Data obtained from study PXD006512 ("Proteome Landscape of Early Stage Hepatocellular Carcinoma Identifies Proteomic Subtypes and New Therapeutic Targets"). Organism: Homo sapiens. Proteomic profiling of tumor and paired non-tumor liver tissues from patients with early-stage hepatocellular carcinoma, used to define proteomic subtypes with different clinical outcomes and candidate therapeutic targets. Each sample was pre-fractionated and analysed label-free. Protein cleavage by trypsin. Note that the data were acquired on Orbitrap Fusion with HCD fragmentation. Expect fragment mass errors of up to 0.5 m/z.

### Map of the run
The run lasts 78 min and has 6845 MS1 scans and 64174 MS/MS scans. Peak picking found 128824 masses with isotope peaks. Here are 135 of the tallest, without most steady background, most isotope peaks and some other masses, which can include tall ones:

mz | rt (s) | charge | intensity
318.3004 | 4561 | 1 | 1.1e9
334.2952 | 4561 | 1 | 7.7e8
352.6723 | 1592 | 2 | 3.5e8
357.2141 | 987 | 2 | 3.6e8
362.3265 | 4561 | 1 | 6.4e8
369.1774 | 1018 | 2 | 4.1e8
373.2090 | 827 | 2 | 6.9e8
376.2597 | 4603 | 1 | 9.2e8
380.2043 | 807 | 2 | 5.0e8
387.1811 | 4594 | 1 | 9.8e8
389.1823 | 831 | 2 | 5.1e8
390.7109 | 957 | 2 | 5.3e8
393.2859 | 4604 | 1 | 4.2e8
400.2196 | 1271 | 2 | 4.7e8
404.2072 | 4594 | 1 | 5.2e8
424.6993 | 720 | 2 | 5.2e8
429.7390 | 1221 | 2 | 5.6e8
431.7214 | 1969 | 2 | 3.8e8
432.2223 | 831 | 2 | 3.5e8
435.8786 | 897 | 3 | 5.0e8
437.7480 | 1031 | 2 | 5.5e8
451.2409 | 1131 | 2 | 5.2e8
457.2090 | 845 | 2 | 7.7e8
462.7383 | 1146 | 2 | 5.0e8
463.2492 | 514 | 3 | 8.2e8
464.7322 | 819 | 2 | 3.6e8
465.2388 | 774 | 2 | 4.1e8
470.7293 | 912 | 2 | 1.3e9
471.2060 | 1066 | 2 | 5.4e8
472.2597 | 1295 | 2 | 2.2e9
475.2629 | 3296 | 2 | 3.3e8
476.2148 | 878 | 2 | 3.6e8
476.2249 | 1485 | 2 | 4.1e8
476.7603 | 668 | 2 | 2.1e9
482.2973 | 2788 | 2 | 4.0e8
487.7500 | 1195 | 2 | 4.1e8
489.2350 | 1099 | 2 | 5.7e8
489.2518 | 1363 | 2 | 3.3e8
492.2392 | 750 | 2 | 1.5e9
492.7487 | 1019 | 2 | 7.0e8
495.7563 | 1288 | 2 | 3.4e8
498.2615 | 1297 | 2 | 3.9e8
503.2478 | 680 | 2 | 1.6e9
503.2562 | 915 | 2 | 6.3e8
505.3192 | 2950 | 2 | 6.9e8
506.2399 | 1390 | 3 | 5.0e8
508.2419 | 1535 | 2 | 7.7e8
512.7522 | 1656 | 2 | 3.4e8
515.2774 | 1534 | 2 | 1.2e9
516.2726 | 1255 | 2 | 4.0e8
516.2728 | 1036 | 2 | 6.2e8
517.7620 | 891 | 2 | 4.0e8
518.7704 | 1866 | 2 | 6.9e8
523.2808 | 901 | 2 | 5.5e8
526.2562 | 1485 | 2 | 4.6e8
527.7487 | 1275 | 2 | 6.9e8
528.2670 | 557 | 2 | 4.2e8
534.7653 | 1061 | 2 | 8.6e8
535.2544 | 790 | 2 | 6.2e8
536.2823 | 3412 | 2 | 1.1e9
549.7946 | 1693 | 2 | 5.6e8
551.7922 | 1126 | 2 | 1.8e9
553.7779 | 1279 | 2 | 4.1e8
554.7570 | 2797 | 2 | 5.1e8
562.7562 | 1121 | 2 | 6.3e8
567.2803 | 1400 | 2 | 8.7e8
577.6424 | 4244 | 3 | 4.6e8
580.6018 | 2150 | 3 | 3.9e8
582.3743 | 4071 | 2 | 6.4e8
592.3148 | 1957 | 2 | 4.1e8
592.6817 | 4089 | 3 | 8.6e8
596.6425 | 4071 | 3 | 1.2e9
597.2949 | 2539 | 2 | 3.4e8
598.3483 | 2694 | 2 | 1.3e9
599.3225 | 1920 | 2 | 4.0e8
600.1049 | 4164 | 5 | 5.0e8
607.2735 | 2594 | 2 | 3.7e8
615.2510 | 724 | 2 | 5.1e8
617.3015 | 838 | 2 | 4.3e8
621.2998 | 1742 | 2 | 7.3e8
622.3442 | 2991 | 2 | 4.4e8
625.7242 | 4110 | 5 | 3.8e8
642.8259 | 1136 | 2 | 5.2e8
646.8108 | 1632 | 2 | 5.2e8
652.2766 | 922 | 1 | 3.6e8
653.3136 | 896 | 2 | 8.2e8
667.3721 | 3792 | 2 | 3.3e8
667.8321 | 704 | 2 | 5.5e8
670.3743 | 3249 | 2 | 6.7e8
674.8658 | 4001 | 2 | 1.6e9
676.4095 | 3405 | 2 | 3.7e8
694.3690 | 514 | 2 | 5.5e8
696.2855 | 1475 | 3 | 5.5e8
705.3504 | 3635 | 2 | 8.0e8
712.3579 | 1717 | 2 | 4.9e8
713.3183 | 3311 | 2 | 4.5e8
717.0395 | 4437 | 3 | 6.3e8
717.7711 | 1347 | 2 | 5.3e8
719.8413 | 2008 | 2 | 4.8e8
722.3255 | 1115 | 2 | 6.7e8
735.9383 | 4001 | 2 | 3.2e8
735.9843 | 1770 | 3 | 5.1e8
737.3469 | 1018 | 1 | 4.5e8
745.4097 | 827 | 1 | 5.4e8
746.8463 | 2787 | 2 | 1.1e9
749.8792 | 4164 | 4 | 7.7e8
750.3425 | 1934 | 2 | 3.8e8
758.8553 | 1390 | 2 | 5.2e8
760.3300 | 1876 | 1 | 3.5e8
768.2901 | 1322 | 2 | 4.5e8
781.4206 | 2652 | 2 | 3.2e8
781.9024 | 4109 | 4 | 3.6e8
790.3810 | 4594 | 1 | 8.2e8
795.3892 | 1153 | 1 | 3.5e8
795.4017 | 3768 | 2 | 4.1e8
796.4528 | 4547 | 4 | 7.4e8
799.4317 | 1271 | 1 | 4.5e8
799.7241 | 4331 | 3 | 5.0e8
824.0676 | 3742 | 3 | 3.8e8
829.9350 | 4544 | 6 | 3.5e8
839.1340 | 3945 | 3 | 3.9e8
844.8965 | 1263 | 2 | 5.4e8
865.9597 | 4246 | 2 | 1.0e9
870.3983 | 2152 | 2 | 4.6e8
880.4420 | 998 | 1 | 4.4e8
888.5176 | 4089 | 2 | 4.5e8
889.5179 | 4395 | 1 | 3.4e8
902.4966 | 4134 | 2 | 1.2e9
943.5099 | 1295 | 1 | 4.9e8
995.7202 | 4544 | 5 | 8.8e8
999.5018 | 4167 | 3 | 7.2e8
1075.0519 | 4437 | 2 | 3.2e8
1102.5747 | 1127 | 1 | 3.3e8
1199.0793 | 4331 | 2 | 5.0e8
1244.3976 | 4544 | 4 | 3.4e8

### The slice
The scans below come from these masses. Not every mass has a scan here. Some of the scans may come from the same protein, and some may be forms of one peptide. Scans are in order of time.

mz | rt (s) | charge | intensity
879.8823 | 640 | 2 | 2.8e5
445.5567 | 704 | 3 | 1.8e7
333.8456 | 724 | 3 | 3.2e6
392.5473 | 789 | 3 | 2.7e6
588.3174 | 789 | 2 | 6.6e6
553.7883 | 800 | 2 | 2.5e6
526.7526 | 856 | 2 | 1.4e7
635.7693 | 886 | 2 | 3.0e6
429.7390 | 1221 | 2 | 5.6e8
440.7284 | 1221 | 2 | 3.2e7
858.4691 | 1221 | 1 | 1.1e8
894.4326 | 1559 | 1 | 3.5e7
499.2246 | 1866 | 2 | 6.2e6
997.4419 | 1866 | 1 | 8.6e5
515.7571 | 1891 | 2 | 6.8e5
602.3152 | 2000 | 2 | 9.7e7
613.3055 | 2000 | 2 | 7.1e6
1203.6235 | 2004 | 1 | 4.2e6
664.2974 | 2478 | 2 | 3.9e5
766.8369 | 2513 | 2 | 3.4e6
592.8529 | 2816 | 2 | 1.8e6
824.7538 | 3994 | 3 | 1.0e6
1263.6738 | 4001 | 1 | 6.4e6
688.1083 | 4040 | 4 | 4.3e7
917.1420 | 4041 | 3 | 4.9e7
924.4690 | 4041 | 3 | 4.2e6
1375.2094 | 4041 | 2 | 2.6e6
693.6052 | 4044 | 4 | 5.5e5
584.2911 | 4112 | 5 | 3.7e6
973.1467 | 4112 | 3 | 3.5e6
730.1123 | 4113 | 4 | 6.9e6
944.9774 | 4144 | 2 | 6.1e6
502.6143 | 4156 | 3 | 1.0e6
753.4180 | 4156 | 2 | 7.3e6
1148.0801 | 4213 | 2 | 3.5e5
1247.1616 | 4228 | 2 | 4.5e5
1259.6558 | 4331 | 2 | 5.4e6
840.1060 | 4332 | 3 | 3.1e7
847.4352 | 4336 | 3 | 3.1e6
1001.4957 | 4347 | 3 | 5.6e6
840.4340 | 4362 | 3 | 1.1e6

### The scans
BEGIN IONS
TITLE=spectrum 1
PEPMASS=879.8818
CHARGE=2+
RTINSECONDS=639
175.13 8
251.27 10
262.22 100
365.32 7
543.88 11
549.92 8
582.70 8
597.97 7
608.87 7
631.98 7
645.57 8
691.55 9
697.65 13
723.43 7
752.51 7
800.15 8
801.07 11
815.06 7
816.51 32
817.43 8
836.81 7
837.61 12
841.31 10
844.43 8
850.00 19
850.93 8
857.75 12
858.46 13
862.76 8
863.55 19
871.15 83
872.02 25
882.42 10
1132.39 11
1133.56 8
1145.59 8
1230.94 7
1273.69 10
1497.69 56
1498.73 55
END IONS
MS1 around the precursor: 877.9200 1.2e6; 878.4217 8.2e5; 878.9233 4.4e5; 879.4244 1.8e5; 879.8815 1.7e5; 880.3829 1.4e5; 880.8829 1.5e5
Suggested sequence: no reliable match

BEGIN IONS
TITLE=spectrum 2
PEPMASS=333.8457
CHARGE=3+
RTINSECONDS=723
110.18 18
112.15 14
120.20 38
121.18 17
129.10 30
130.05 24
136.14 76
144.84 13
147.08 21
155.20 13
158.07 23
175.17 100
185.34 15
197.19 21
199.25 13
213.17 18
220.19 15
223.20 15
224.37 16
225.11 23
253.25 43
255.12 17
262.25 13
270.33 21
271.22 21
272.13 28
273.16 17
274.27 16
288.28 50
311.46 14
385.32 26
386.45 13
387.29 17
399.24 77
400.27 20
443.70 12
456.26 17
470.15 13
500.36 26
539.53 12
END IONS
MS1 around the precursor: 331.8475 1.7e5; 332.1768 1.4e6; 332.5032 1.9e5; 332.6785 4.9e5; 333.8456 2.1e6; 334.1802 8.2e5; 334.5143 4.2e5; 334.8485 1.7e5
Suggested sequence: NNVPTTTPR (favoured)
Protein: Myelin transcription factor 1-like protein (MYT1L, Q9UL68), if the peptide is right
Peak annotations: {"175.17": "y1", "272.13": "y2", "288.28": "y5^2+", "213.17": "b4^2+"}

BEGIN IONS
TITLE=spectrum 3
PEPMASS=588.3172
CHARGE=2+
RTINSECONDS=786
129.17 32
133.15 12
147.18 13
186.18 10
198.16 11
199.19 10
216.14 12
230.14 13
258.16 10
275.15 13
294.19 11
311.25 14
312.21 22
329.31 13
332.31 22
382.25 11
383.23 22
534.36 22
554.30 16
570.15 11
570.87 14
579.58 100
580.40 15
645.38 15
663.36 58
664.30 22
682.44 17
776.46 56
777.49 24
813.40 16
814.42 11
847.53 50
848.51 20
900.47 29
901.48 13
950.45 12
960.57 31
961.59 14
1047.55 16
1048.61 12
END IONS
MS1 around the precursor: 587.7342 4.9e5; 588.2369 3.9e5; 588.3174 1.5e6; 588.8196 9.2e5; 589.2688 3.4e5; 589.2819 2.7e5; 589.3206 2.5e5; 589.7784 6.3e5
Suggested sequence: QSLAIESDGKK (secure)
Protein: Phosphatidylcholine transfer protein (PCTP, Q9UKL6)
Peak annotations: {"147.18": "y1", "275.15": "y2", "332.31": "y3", "534.36": "y5", "663.36": "y6", "776.46": "y7", "847.53": "y8", "960.57": "y9", "1047.55": "y10", "216.14": "b2", "329.31": "b3", "901.48": "b9", "129.17": "y1-H2O", "645.38": "y6-H2O", "198.16": "b2-H2O", "311.25": "b3-H2O", "312.21": "b3-NH3", "382.25": "b4-H2O", "383.23": "b4-NH3", "579.58": "precursor-H2O^2+", "664.30": "y6 iso1", "777.49": "y7 iso1", "848.51": "y8 iso1", "961.59": "y9 iso1", "1048.61": "y10 iso1"}

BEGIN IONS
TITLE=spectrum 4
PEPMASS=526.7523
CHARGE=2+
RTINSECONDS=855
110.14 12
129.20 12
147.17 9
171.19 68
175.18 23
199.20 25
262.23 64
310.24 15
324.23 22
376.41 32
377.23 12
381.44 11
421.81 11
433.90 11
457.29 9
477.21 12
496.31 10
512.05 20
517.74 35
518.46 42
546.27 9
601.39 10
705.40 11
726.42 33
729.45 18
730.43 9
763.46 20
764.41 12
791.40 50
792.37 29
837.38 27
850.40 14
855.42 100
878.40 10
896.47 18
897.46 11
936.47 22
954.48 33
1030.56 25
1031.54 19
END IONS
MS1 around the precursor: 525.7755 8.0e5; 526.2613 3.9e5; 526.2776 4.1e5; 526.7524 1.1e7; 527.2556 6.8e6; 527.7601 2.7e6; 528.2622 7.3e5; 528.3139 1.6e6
Suggested sequence: VSDQPLESR + a sodium ion in place of a proton (+21.982 Da) (site open) (probable)
Protein: Peroxisomal bifunctional enzyme (EHHADH, Q08426)
Peak annotations: {"175.18": "y1", "262.23": "y2", "601.39": "y5", "729.45": "y6", "433.90": "y7^2+", "477.21": "y8^2+", "324.23": "b3", "791.40": "b7", "878.40": "b8", "936.47": "y8-NH3", "763.46": "a7", "850.40": "a8", "517.74": "precursor-H2O^2+", "730.43": "y6 iso1", "792.37": "b7 iso1"}

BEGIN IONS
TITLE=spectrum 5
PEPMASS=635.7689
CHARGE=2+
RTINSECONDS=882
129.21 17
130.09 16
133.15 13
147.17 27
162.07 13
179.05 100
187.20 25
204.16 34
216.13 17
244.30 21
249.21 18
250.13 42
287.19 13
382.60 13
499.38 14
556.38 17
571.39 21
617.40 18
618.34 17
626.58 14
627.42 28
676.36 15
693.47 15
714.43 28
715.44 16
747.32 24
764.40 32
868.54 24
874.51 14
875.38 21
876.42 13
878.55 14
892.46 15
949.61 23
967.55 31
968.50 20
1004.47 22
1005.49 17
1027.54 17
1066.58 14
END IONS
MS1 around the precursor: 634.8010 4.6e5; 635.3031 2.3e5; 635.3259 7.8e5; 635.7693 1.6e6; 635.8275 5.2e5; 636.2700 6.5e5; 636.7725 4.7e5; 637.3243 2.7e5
Suggested sequence: QHPGC(cam)LAQEAC(cam) (secure)
Protein: Peroxisomal bifunctional enzyme (EHHADH, Q08426)
Peak annotations: {"179.05": "y1", "250.13": "y2", "693.47": "b6", "764.40": "b7", "892.46": "b8", "249.21": "b2-NH3", "676.36": "b6-NH3", "747.32": "b7-NH3", "874.51": "b8-H2O", "875.38": "b8-NH3", "1004.47": "b9-NH3", "876.42": "b8-NH3 iso1"}

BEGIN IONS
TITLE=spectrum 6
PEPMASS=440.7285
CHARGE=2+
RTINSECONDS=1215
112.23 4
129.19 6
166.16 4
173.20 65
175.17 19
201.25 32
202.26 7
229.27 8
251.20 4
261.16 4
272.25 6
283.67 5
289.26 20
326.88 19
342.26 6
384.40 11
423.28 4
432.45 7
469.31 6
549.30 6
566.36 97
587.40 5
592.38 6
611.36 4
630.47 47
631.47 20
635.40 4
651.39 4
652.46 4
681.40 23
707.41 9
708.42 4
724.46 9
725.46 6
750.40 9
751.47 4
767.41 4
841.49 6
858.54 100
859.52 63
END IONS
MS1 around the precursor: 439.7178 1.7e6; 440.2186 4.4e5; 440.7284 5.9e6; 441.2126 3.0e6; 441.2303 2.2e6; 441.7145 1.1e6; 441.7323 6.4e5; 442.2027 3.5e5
Suggested sequence: unidentified

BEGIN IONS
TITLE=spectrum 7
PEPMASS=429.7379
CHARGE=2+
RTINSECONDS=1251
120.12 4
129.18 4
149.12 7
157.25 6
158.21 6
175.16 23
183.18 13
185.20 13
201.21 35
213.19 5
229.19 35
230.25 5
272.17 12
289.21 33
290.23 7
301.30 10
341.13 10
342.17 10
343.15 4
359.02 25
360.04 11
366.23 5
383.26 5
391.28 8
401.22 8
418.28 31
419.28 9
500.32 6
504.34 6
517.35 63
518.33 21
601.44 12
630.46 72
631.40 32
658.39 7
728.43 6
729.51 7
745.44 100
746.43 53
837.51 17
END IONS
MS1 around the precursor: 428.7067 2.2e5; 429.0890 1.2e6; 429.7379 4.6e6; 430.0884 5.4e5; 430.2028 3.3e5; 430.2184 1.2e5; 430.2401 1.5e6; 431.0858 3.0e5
Suggested sequence: IDIVENR (secure)
Protein: Argininosuccinate synthase (ASS1, P00966)
Peak annotations: {"175.16": "y1", "289.21": "y2", "418.28": "y3", "517.35": "y4", "630.46": "y5", "745.44": "y6", "229.19": "b2", "342.17": "b3", "157.25": "y1-H2O", "272.17": "y2-NH3", "401.22": "y3-NH3", "500.32": "y4-NH3", "728.43": "y6-NH3", "201.21": "a2", "419.28": "y3 iso1", "518.33": "y4 iso1", "631.40": "y5 iso1", "746.43": "y6 iso1"}

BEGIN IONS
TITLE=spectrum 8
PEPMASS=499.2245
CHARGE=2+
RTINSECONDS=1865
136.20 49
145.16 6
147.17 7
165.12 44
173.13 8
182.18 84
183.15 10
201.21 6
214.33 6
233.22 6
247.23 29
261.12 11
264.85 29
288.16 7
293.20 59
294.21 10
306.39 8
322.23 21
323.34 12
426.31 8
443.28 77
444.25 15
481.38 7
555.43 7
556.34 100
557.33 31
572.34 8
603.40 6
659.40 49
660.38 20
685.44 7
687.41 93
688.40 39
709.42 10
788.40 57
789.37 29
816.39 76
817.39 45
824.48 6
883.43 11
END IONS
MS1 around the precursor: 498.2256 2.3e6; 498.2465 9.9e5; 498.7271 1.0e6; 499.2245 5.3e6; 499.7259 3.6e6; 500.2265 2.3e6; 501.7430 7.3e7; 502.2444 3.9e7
Suggested sequence: GRNDLMEY (secure)
Protein: Argininosuccinate synthase (ASS1, P00966)
Peak annotations: {"182.18": "y1", "555.43": "y4", "214.33": "b2", "443.28": "b4", "556.34": "b5", "687.41": "b6", "816.39": "b7", "293.20": "y2-H2O", "426.31": "b4-NH3", "136.20": "immonium Y", "444.25": "b4 iso1", "557.33": "b5 iso1", "688.40": "b6 iso1", "817.39": "b7 iso1"}

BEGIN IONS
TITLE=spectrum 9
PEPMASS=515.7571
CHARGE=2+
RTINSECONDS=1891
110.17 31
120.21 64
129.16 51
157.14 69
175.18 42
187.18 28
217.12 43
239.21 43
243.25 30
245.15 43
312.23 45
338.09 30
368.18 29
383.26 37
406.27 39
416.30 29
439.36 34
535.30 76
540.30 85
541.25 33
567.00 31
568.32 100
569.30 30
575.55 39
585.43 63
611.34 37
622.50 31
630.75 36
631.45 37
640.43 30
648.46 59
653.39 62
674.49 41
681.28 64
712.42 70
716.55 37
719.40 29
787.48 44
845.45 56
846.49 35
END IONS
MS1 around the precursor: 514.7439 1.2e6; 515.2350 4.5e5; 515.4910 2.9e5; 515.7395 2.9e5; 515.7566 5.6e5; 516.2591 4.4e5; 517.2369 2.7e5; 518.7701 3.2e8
Suggested sequence: (pyro)-QSLAIESDGK (secure)
Protein: Phosphatidylcholine transfer protein (PCTP, Q9UKL6)
Peak annotations: {"406.27": "y4", "535.30": "y5", "648.46": "y6", "719.40": "y7", "312.23": "b3", "383.26": "b4", "712.42": "b7", "129.16": "y1-H2O", "187.18": "y2-NH3"}

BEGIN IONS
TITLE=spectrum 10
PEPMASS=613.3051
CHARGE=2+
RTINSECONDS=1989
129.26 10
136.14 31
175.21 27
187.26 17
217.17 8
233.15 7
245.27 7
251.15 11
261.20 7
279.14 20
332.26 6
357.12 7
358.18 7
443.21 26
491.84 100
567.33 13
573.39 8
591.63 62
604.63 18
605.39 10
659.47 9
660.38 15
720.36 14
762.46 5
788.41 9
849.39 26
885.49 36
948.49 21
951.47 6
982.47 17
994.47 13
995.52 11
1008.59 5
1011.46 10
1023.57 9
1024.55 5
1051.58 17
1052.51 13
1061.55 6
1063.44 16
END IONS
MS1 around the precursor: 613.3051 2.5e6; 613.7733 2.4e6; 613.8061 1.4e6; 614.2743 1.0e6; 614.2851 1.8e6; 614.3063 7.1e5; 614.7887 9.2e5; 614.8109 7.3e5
Suggested sequence: unknown

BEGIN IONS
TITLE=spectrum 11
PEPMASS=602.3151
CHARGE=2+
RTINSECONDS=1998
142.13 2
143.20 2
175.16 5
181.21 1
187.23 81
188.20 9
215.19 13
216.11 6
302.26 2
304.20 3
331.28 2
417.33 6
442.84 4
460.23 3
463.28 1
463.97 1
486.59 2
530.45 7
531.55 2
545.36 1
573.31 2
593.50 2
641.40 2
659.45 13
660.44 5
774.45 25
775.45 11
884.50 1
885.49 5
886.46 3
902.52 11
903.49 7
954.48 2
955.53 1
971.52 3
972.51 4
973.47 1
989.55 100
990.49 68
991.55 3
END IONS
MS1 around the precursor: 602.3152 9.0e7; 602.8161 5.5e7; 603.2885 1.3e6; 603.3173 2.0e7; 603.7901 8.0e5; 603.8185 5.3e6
Suggested sequence: TISQDEILER (secure)
Protein: Peroxisomal bifunctional enzyme (EHHADH, Q08426)
Peak annotations: {"175.16": "y1", "304.20": "y2", "417.33": "y3", "530.45": "y4", "659.45": "y5", "774.45": "y6", "902.52": "y7", "989.55": "y8", "215.19": "b2", "302.26": "b3", "545.36": "b5", "641.40": "y5-H2O", "884.50": "y7-H2O", "885.49": "y7-NH3", "442.84": "y7-H2O^2+", "971.52": "y8-H2O", "972.51": "y8-NH3", "187.23": "a2", "593.50": "precursor-H2O^2+", "531.55": "y4 iso1", "660.44": "y5 iso1", "775.45": "y6 iso1", "886.46": "y7-NH3 iso1", "903.49": "y7 iso1", "973.47": "y8-NH3 iso1", "990.49": "y8 iso1"}

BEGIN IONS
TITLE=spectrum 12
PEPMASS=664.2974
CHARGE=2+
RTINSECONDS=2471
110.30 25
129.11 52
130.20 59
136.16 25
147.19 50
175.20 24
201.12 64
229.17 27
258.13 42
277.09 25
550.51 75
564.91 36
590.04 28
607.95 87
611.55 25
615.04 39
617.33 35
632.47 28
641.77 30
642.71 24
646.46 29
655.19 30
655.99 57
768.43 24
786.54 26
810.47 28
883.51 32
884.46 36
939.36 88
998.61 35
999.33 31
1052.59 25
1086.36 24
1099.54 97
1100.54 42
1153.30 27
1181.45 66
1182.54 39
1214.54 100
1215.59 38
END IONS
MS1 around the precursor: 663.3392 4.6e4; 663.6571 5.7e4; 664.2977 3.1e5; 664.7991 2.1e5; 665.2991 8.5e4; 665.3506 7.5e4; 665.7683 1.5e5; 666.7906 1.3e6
Suggested sequence: LDTDDLDEIEK and a sodium ion in place of a proton (+21.982 Da), position not fixed by the fragments (probable)
Protein: ATP-dependent RNA helicase DDX19A (DDX19A, Q9NUU7) (or a close relative)
Peak annotations: {"147.19": "y1", "768.43": "y6", "883.51": "y7", "998.61": "y8", "1099.54": "y9", "550.51": "y9^2+", "1214.54": "y10", "607.95": "y10^2+", "229.17": "b2", "810.47": "b7", "939.36": "b8", "1052.59": "b9", "1181.45": "b10", "129.11": "y1-H2O", "201.12": "a2", "1100.54": "y9 iso1", "1182.54": "b10 iso1", "1215.59": "y10 iso1"}

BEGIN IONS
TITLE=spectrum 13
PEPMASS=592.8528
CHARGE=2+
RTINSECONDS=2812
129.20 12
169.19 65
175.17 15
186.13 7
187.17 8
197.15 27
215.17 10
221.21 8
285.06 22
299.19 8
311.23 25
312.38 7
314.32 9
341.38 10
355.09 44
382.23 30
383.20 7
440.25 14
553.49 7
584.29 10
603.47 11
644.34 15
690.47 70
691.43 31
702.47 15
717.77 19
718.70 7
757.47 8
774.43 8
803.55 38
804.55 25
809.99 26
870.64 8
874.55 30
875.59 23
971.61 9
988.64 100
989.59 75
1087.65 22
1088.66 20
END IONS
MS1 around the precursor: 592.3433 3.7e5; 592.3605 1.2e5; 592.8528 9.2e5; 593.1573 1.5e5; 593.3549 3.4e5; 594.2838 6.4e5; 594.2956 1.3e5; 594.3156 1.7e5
Suggested sequence: PVNAISTTLLR (secure)
Protein: Peroxisomal bifunctional enzyme (EHHADH, Q08426)
Peak annotations: {"175.17": "y1", "603.47": "y5", "690.47": "y6", "803.55": "y7", "874.55": "y8", "988.64": "y9", "1087.65": "y10", "197.15": "b2", "311.23": "b3", "382.23": "b4", "971.61": "y9-NH3", "169.19": "a2", "383.20": "b4 iso1", "691.43": "y6 iso1", "804.55": "y7 iso1", "989.59": "y9 iso1"}

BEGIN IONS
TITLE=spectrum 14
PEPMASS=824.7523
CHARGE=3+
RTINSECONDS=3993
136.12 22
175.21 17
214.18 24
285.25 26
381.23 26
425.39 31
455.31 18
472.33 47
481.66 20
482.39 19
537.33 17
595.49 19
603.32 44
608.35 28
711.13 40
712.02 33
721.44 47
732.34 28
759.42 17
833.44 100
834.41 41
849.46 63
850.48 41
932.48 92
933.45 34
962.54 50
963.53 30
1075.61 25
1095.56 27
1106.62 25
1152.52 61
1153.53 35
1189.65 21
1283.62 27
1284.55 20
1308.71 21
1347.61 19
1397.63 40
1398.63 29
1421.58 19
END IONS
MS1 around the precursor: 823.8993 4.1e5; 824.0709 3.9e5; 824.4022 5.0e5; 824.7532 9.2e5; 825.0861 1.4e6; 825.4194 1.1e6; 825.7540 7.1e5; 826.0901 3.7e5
Suggested sequence: AISHQAIQILGGMGYVTEMPAER (secure)
Protein: Short-chain specific acyl-CoA dehydrogenase, mitochondrial (ACADS, P16219)
Peak annotations: {"175.21": "y1", "472.33": "y4", "603.32": "y5", "732.34": "y6", "833.44": "y7", "932.48": "y8", "1095.56": "y9", "1152.52": "y10", "1283.62": "y11", "1397.63": "y13", "537.33": "b5", "608.35": "b6", "721.44": "b7", "849.46": "b8", "425.39": "b8^2+", "962.54": "b9", "481.66": "b9^2+", "1075.61": "b10", "1189.65": "b12", "595.49": "b12^2+", "455.31": "y4-NH3", "381.23": "a4", "136.12": "immonium Y", "834.41": "y7 iso1", "850.48": "b8 iso1", "933.45": "y8 iso1", "963.53": "b9 iso1", "1153.53": "y10 iso1", "1284.55": "y11 iso1", "1398.63": "y13 iso1"}

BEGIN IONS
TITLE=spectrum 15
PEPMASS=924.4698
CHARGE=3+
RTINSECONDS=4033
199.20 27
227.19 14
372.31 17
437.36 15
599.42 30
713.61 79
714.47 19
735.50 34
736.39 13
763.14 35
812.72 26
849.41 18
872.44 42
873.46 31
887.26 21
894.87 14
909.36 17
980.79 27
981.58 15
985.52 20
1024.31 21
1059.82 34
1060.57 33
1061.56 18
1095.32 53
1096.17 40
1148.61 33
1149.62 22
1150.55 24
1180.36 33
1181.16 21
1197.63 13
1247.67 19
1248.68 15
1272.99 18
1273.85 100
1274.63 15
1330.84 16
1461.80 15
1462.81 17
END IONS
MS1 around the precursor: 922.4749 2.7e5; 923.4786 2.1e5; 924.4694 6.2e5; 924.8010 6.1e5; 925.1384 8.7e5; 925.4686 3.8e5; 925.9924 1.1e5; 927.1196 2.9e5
Suggested sequence: ILGEGIAASPEHIDVVYLHGYGWPR with a sodium ion in place of a proton (+21.982 Da); the site is not settled (probable)
Protein: Peroxisomal bifunctional enzyme (EHHADH, Q08426)
Peak annotations: {"735.50": "y6", "872.44": "y7", "985.52": "y8", "1148.61": "y9", "1247.67": "y10", "1461.80": "y12", "980.79": "y16^2+", "1024.31": "y17^2+", "1059.82": "y18^2+", "1095.32": "y19^2+", "1180.36": "y21^2+", "1272.99": "y23^2+", "849.41": "y23^3+", "227.19": "b2", "1060.57": "b11", "1197.63": "b12", "599.42": "b12^2+", "713.61": "b14^2+", "763.14": "b15^2+", "812.72": "b16^2+", "199.20": "a2", "736.39": "y6 iso1", "1061.56": "b11 iso1", "1149.62": "y9 iso1", "1248.68": "y10 iso1"}

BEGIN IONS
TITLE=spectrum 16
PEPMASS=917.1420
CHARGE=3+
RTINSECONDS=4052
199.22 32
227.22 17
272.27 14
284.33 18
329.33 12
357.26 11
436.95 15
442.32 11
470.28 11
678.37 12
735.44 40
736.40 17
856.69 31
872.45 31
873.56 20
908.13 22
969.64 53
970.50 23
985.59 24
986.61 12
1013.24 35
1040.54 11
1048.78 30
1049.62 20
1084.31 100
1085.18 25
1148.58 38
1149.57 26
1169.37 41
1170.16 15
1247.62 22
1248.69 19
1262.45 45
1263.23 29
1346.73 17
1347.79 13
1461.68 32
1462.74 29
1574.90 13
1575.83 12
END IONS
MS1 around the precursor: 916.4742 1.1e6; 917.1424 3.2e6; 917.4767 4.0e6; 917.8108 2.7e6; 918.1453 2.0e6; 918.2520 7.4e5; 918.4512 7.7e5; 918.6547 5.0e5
Relative to scan 15, the neutral mass is about 21.98 Da lighter. The peaks in common include scan 15's b2, y6, y7, y8, y9, y10 and y12. Shifted by that mass, divided by the ion's charge: that scan's y16^2+ to 969.64, y17^2+ to 1013.24, y18^2+ to 1048.78, y19^2+ to 1084.31, y21^2+ to 1169.37.
Suggested sequence: ILGEGIAASPEHIDVVYLHGYGWPR (secure)
Protein: Peroxisomal bifunctional enzyme (EHHADH, Q08426)
Peak annotations: {"272.27": "y2", "678.37": "y5", "735.44": "y6", "872.45": "y7", "436.95": "y7^2+", "985.59": "y8", "1148.58": "y9", "1247.62": "y10", "1346.73": "y11", "1461.68": "y12", "1574.90": "y13", "856.69": "y14^2+", "969.64": "y16^2+", "1013.24": "y17^2+", "1048.78": "y18^2+", "1084.31": "y19^2+", "1169.37": "y21^2+", "1262.45": "y23^2+", "227.22": "b2", "284.33": "b3", "470.28": "b5", "199.22": "a2", "442.32": "a5", "736.40": "y6 iso1", "873.56": "y7 iso1", "986.61": "y8 iso1", "1149.57": "y9 iso1", "1248.69": "y10 iso1", "1347.79": "y11 iso1", "1462.74": "y12 iso1", "1575.83": "y13 iso1"}

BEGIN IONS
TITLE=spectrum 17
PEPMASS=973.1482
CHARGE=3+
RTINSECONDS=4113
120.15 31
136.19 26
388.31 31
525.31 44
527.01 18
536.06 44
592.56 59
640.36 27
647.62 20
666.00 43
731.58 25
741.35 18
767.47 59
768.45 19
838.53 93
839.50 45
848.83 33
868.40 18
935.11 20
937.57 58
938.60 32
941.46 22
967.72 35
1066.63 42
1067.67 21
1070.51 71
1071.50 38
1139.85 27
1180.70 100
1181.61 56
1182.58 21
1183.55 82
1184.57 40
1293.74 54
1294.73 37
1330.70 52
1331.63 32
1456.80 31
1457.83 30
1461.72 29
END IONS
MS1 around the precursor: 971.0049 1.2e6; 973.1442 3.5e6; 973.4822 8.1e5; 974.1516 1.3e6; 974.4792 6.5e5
Suggested sequence: DGTTHQTSLELFMYLNEVAGK(cam)HGVGR (favoured)
Protein: Argininosuccinate synthase (ASS1, P00966), if the peptide is right
Peak annotations: {"388.31": "y4", "525.31": "y5", "767.47": "y7", "838.53": "y8", "937.57": "y9", "1066.63": "y10", "1180.70": "y11", "1293.74": "y12", "647.62": "y12^2+", "1456.80": "y13", "868.40": "y15^2+", "1139.85": "y20^2+", "848.83": "y22^3+", "935.11": "y25^3+", "640.36": "b6", "741.35": "b7", "941.46": "b9", "1070.51": "b10", "536.06": "b10^2+", "1183.55": "b11", "592.56": "b11^2+", "1330.70": "b12", "666.00": "b12^2+", "1461.72": "b13", "731.58": "b13^2+", "527.01": "b10-H2O^2+", "120.15": "immonium F", "136.19": "immonium Y", "768.45": "y7 iso1", "839.50": "y8 iso1", "938.60": "y9 iso1", "1067.67": "y10 iso1", "1071.50": "b10 iso1", "1181.61": "y11 iso1", "1184.57": "b11 iso1", "1294.73": "y12 iso1", "1331.63": "b12 iso1", "1457.83": "y13 iso1"}

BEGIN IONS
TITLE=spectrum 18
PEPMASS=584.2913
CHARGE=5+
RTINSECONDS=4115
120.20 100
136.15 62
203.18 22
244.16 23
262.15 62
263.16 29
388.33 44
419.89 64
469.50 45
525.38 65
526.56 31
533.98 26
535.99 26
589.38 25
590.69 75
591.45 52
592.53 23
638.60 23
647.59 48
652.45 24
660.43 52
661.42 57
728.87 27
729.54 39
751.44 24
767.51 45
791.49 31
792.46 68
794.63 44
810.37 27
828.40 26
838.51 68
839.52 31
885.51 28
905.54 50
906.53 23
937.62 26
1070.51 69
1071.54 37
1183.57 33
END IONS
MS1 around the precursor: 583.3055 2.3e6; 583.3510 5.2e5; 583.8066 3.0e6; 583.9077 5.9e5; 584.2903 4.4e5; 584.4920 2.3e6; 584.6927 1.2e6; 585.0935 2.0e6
Suggested sequence: DGTTHQTSLELFMYLNEVAGK(cam)HGVGR (favoured)
Protein: Argininosuccinate synthase (ASS1, P00966), if the peptide is right
Peak annotations: {"388.33": "y4", "525.38": "y5", "767.51": "y7", "838.51": "y8", "419.89": "y8^2+", "937.62": "y9", "469.50": "y9^2+", "533.98": "y10^2+", "647.59": "y12^2+", "728.87": "y13^2+", "794.63": "y14^2+", "828.40": "b8", "1070.51": "b10", "535.99": "b10^2+", "1183.57": "b11", "810.37": "b8-H2O", "120.20": "immonium F", "136.15": "immonium Y", "526.56": "y5 iso1", "839.52": "y8 iso1", "1071.54": "b10 iso1"}

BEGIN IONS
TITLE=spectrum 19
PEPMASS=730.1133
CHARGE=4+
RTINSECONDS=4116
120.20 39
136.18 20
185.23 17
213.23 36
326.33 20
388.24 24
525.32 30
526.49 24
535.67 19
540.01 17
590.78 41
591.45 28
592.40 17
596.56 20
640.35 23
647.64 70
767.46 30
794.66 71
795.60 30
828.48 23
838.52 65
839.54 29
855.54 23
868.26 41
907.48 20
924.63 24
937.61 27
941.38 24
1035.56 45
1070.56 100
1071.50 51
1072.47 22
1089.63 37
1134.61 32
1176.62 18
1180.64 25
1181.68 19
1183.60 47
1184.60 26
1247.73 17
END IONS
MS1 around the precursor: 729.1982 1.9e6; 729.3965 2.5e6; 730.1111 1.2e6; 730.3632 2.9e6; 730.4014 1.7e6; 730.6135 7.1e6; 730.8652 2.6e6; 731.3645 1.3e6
Suggested sequence: DGTTHQTSLELFMYLNEVAGK(cam)HGVGR (favoured)
Protein: Argininosuccinate synthase (ASS1, P00966), if the peptide is right
Peak annotations: {"388.24": "y4", "525.32": "y5", "767.46": "y7", "838.52": "y8", "937.61": "y9", "1180.64": "y11", "590.78": "y11^2+", "647.64": "y12^2+", "794.66": "y14^2+", "868.26": "y15^2+", "924.63": "y16^2+", "640.35": "b6", "828.48": "b8", "941.38": "b9", "1070.56": "b10", "535.67": "b10^2+", "1183.60": "b11", "120.20": "immonium F", "136.18": "immonium Y", "839.54": "y8 iso1", "1071.50": "b10 iso1", "1181.68": "y11 iso1", "1184.60": "b11 iso1"}

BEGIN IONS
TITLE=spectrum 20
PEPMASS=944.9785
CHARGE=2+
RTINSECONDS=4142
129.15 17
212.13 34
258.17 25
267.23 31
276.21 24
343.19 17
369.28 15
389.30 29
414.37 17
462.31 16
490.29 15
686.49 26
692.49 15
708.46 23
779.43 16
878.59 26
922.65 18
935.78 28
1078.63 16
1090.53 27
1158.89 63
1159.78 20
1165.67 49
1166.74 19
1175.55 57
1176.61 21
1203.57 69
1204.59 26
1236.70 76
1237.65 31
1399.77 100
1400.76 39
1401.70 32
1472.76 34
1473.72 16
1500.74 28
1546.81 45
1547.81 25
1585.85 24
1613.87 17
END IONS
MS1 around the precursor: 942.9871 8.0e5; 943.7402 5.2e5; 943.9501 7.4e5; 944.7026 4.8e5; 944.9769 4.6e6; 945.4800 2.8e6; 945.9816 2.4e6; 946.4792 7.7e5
Suggested sequence: unassigned

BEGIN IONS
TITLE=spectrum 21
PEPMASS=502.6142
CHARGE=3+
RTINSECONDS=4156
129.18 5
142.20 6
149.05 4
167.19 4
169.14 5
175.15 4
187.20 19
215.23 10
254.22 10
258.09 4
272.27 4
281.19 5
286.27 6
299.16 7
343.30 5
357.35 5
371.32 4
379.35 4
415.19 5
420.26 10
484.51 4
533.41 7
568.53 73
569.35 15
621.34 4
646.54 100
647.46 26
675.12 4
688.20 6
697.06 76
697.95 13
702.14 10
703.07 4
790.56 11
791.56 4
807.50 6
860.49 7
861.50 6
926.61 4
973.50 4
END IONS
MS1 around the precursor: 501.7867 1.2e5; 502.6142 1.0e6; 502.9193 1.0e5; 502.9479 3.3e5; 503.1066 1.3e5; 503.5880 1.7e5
Suggested sequence: LTGVPAALDLITSGR, carrying a sodium ion in place of a proton (+21.982 Da) at an undetermined site (probable)
Protein: Peroxisomal bifunctional enzyme (EHHADH, Q08426)
Peak annotations: {"175.15": "y1", "420.26": "y4", "533.41": "y5", "484.51": "y9^2+", "568.53": "y11^2+", "697.06": "y14^2+", "215.23": "b2", "272.27": "b3", "371.32": "b4", "860.49": "b9", "973.50": "b10", "254.22": "b3-H2O", "187.20": "a2", "343.30": "a4", "646.54": "y6 or y13^2+"}

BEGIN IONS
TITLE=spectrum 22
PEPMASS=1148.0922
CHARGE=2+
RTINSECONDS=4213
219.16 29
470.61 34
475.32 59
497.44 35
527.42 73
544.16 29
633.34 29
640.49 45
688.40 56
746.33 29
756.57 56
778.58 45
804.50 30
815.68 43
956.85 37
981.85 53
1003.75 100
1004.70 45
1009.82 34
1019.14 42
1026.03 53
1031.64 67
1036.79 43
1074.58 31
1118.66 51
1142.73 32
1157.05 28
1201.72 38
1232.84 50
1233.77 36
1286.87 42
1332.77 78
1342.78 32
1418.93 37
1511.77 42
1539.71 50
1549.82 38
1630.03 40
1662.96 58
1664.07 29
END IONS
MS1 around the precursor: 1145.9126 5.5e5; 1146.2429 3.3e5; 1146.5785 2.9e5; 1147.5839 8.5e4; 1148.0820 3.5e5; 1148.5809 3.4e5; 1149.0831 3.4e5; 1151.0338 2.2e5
Suggested sequence: GC(cam)ASTGVIMSVNN(deam)SLYLGPILK (uncertain)
Protein: Short-chain specific acyl-CoA dehydrogenase, mitochondrial (ACADS, P16219), if the peptide is right
Peak annotations: {"527.42": "y5", "640.49": "y6", "1003.75": "y9", "1118.66": "y10", "1232.84": "y11", "1418.93": "y13", "1549.82": "y14", "1662.96": "y15", "633.34": "b7", "746.33": "b8", "1004.70": "y9 iso1", "1233.77": "y11 iso1", "1664.07": "y15 iso1"}

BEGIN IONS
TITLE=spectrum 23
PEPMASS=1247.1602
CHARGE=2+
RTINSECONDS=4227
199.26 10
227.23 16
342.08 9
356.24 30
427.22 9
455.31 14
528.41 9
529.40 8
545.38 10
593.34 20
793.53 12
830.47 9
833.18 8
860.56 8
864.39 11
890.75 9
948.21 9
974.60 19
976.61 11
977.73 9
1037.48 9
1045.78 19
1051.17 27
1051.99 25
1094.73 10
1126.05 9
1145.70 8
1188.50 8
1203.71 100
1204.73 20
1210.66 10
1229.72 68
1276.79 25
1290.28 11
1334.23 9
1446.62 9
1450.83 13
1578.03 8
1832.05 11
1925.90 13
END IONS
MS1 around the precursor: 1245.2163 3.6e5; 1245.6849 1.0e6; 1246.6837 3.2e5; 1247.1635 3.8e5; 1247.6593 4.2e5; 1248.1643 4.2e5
Suggested sequence: LLEVIPSQYSSPTTIATVMN(deam)LSK (favoured)
Protein: Peroxisomal bifunctional enzyme (EHHADH, Q08426), if the peptide is right
Peak annotations: {"593.34": "y5", "793.53": "y7", "864.39": "y8", "1276.79": "y12", "1450.83": "y14", "1925.90": "y18", "227.23": "b2", "356.24": "b3", "455.31": "b4", "199.26": "a2"}

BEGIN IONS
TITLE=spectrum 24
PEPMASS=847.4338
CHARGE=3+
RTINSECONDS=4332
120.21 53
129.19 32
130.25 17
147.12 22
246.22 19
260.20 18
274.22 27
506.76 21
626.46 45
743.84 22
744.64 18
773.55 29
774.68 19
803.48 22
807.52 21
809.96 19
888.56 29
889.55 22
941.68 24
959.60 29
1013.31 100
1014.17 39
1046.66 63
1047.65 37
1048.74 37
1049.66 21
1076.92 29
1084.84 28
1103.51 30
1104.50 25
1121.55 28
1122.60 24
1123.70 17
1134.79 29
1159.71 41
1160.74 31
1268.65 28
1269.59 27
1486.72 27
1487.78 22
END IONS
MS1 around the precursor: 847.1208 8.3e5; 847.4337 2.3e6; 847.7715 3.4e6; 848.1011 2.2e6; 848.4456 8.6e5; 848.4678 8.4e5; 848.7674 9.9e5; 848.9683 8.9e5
Suggested sequence: LC(cam)NKPIQSLPNMDSIFSEALLK, carrying a sodium ion in place of a proton (+21.982 Da) at an undetermined site (uncertain)
Protein: Peroxisomal bifunctional enzyme (EHHADH, Q08426), if the peptide is right
Peak annotations: {"147.12": "y1", "260.20": "y2", "807.52": "y7", "1486.72": "y13", "743.84": "y13^2+", "1013.31": "y18^2+", "1076.92": "y19^2+", "809.96": "y21^3+", "274.22": "b2", "941.68": "b8", "1048.74": "b18^2+", "1084.84": "b19^2+", "129.19": "y1-H2O", "246.22": "a2", "120.21": "immonium F", "1487.78": "y13 iso1"}

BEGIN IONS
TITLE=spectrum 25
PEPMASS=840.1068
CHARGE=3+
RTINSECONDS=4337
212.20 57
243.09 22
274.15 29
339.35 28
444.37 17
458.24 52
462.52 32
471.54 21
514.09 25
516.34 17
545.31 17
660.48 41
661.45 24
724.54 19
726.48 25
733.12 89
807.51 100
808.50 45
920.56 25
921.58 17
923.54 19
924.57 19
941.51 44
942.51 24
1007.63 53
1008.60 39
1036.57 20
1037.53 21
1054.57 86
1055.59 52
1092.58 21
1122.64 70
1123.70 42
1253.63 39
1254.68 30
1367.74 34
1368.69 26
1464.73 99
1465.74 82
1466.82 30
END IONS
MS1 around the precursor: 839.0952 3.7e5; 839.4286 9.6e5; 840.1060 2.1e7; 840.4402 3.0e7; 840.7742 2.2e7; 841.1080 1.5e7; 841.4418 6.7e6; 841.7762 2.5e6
Suggested sequence: LC(cam)NKPIQSLPNMDSIFSEALLK (secure)
Protein: Peroxisomal bifunctional enzyme (EHHADH, Q08426)
Peak annotations: {"444.37": "y4", "660.48": "y6", "807.51": "y7", "920.56": "y8", "1007.63": "y9", "1122.64": "y10", "1253.63": "y11", "1367.74": "y12", "1464.73": "y13", "733.12": "y13^2+", "274.15": "b2", "516.34": "b4", "726.48": "b6", "941.51": "b8", "471.54": "b8^2+", "1054.57": "b9", "923.54": "b8-H2O", "1036.57": "b9-H2O", "1037.53": "b9-NH3", "808.50": "y7 iso1", "921.58": "y8 iso1", "942.51": "b8 iso1", "1008.60": "y9 iso1", "1055.59": "b9 iso1", "1123.70": "y10 iso1", "1254.68": "y11 iso1", "1368.69": "y12 iso1", "1465.74": "y13 iso1"}

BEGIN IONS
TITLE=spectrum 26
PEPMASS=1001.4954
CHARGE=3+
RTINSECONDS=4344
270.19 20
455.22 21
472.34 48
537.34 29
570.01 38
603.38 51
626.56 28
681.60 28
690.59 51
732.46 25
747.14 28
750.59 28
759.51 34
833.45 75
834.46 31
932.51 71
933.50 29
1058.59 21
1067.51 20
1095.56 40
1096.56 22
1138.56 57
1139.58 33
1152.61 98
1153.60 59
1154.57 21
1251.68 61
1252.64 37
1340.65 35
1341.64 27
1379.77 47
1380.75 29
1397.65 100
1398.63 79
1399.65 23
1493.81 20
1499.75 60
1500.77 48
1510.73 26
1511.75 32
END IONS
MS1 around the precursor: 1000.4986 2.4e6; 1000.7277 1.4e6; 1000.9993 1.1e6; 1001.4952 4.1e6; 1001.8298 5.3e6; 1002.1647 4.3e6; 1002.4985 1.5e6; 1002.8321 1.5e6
Against scan 14, this peptide measures about 530.23 Da heavier. Recurring here: scan 14's y4, y5, y6, y7, y8, y9, y10 and y13. Moved by the same mass, divided by the ion's charge: that scan's b5 to 1067.51 (b11 here), b6 to 1138.56 (b12 here), b7 to 1251.68 (b13 here), b8 to 1379.77 (b14 here), b8^2+ to 690.59 (b14^2+ here).
Suggested sequence: ASEAATAISHQAIQILGGMGYVTEMPAER (secure)
Protein: Short-chain specific acyl-CoA dehydrogenase, mitochondrial (ACADS, P16219)
Peak annotations: {"472.34": "y4", "603.38": "y5", "732.46": "y6", "833.45": "y7", "932.51": "y8", "1095.56": "y9", "1152.61": "y10", "1340.65": "y12", "1397.65": "y13", "1510.73": "y14", "1067.51": "b11", "1138.56": "b12", "570.01": "b12^2+", "1251.68": "b13", "626.56": "b13^2+", "1379.77": "b14", "690.59": "b14^2+", "747.14": "b15^2+", "455.22": "y4-NH3", "1493.81": "y14-NH3", "270.19": "b3-H2O", "681.60": "b14-H2O^2+", "834.46": "y7 iso1", "933.50": "y8 iso1", "1096.56": "y9 iso1", "1139.58": "b12 iso1", "1153.60": "y10 iso1", "1252.64": "b13 iso1", "1341.64": "y12 iso1", "1380.75": "b14 iso1", "1398.63": "y13 iso1"}

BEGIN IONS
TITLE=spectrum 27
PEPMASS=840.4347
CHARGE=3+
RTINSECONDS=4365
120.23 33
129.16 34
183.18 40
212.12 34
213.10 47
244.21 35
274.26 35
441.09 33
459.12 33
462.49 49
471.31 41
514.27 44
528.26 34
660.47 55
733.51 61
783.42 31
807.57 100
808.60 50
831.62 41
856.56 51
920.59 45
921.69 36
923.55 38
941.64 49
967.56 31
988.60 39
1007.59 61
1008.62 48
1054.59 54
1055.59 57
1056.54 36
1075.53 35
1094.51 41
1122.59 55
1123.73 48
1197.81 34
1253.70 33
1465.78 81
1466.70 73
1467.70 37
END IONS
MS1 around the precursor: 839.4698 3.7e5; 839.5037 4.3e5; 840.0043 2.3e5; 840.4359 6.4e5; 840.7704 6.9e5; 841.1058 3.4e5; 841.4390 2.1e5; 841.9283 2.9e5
Relative to scan 25, the neutral mass is about 0.98 Da heavier. Recurring here: that scan's b9, y6, y7, y8, y9, y10, y11 and y13^2+.
Suggested sequence: LC(cam)NKPIQSLPN(deam)MDSIFSEALLK (probable)
Protein: Peroxisomal bifunctional enzyme (EHHADH, Q08426)
Peak annotations: {"660.47": "y6", "807.57": "y7", "920.59": "y8", "1007.59": "y9", "1122.59": "y10", "1253.70": "y11", "1465.78": "y13", "733.51": "y13^2+", "274.26": "b2", "941.64": "b8", "471.31": "b8^2+", "1054.59": "b9", "129.16": "y1-H2O", "923.55": "b8-H2O", "120.23": "immonium F", "808.60": "y7 iso1", "1008.62": "y9 iso1", "1466.70": "y13 iso1"}

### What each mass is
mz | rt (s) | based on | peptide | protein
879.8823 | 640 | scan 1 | no label | -
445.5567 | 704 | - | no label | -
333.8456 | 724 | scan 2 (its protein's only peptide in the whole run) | NNVPTTTPR (uncertain) | MYT1L, if the peptide is right (rests on one peptide)
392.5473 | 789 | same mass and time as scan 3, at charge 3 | QSLAIESDGKK | PCTP
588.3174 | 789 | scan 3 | QSLAIESDGKK | PCTP
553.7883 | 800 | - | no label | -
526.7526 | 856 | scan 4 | VSDQPLESR plus a sodium ion in place of a proton (+21.982 Da), site not determined | EHHADH
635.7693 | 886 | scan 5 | QHPGC(cam)LAQEAC(cam) | EHHADH
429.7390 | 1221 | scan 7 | IDIVENR | ASS1
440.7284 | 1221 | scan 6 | no label | -
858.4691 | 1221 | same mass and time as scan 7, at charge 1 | IDIVENR | ASS1
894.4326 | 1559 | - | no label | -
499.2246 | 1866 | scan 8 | GRNDLMEY | ASS1
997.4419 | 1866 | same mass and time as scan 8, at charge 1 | GRNDLMEY | ASS1
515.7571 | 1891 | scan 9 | (pyro)-QSLAIESDGK | PCTP
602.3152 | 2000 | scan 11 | TISQDEILER | EHHADH
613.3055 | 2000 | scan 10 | no label | -
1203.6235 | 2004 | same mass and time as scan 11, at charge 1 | TISQDEILER | EHHADH
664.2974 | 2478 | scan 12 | LDTDDLDEIEK, carrying a sodium ion in place of a proton (+21.982 Da) at an undetermined site | DDX19A (or a close relative)
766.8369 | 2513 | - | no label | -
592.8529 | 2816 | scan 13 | PVNAISTTLLR | EHHADH
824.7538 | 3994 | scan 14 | AISHQAIQILGGMGYVTEMPAER | ACADS
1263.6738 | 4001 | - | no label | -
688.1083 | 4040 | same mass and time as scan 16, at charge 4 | ILGEGIAASPEHIDVVYLHGYGWPR | EHHADH
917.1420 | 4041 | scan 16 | ILGEGIAASPEHIDVVYLHGYGWPR | EHHADH
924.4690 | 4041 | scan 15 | ILGEGIAASPEHIDVVYLHGYGWPR plus a sodium ion in place of a proton (+21.982 Da), site not determined | EHHADH
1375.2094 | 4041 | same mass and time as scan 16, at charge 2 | ILGEGIAASPEHIDVVYLHGYGWPR | EHHADH
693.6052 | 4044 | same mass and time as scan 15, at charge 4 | ILGEGIAASPEHIDVVYLHGYGWPR, carrying a sodium ion in place of a proton (+21.982 Da) at an undetermined site | EHHADH
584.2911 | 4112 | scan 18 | DGTTHQTSLELFMYLNEVAGK(cam)HGVGR (uncertain) | ASS1, if the peptide is right
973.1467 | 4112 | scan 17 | DGTTHQTSLELFMYLNEVAGK(cam)HGVGR (uncertain) | ASS1, if the peptide is right
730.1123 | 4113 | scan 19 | DGTTHQTSLELFMYLNEVAGK(cam)HGVGR (uncertain) | ASS1, if the peptide is right
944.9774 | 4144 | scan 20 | no label | -
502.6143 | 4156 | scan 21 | LTGVPAALDLITSGR plus a sodium ion in place of a proton (+21.982 Da), site not determined | EHHADH
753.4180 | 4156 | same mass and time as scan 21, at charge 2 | LTGVPAALDLITSGR plus a sodium ion in place of a proton (+21.982 Da), site not determined | EHHADH
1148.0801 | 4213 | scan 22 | GC(cam)ASTGVIMSVNN(deam)SLYLGPILK (uncertain) | ACADS, if the peptide is right
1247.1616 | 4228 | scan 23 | LLEVIPSQYSSPTTIATVMN(deam)LSK (uncertain) | EHHADH, if the peptide is right
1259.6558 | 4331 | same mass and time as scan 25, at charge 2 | LC(cam)NKPIQSLPNMDSIFSEALLK | EHHADH
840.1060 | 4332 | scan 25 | LC(cam)NKPIQSLPNMDSIFSEALLK | EHHADH
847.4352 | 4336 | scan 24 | LC(cam)NKPIQSLPNMDSIFSEALLK plus a sodium ion in place of a proton (+21.982 Da), site not determined (only a guess) | EHHADH, if the peptide is right
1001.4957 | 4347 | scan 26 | ASEAATAISHQAIQILGGMGYVTEMPAER | ACADS
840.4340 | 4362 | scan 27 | LC(cam)NKPIQSLPN(deam)MDSIFSEALLK | EHHADH

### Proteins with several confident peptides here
- Scans 3 and 9: 2 peptides of Phosphatidylcholine transfer protein (PCTP, Q9UKL6). These scans cover residues 157-167 of its 214 residues.
- Scans 4, 5, 11, 13, 15, 16, 21, 25 and 27: 7 peptides of Peroxisomal bifunctional enzyme (EHHADH, Q08426). These scans cover residues 20-30, 142-156, 188-196, 198-219, 223-233, 613-622 and 634-658 of its 723 residues. Scans 23 and 24 may belong here too.
- Scans 7 and 8: 2 peptides of Argininosuccinate synthase (ASS1, P00966). These scans cover residues 156-163 and 266-272 of its 412 residues. Scans 17, 18 and 19 may belong here too.
- Scans 14 and 26: 2 peptides of Short-chain specific acyl-CoA dehydrogenase, mitochondrial (ACADS, P16219). These scans cover residues 352-380 of its 412 residues. Scan 22 may belong here too.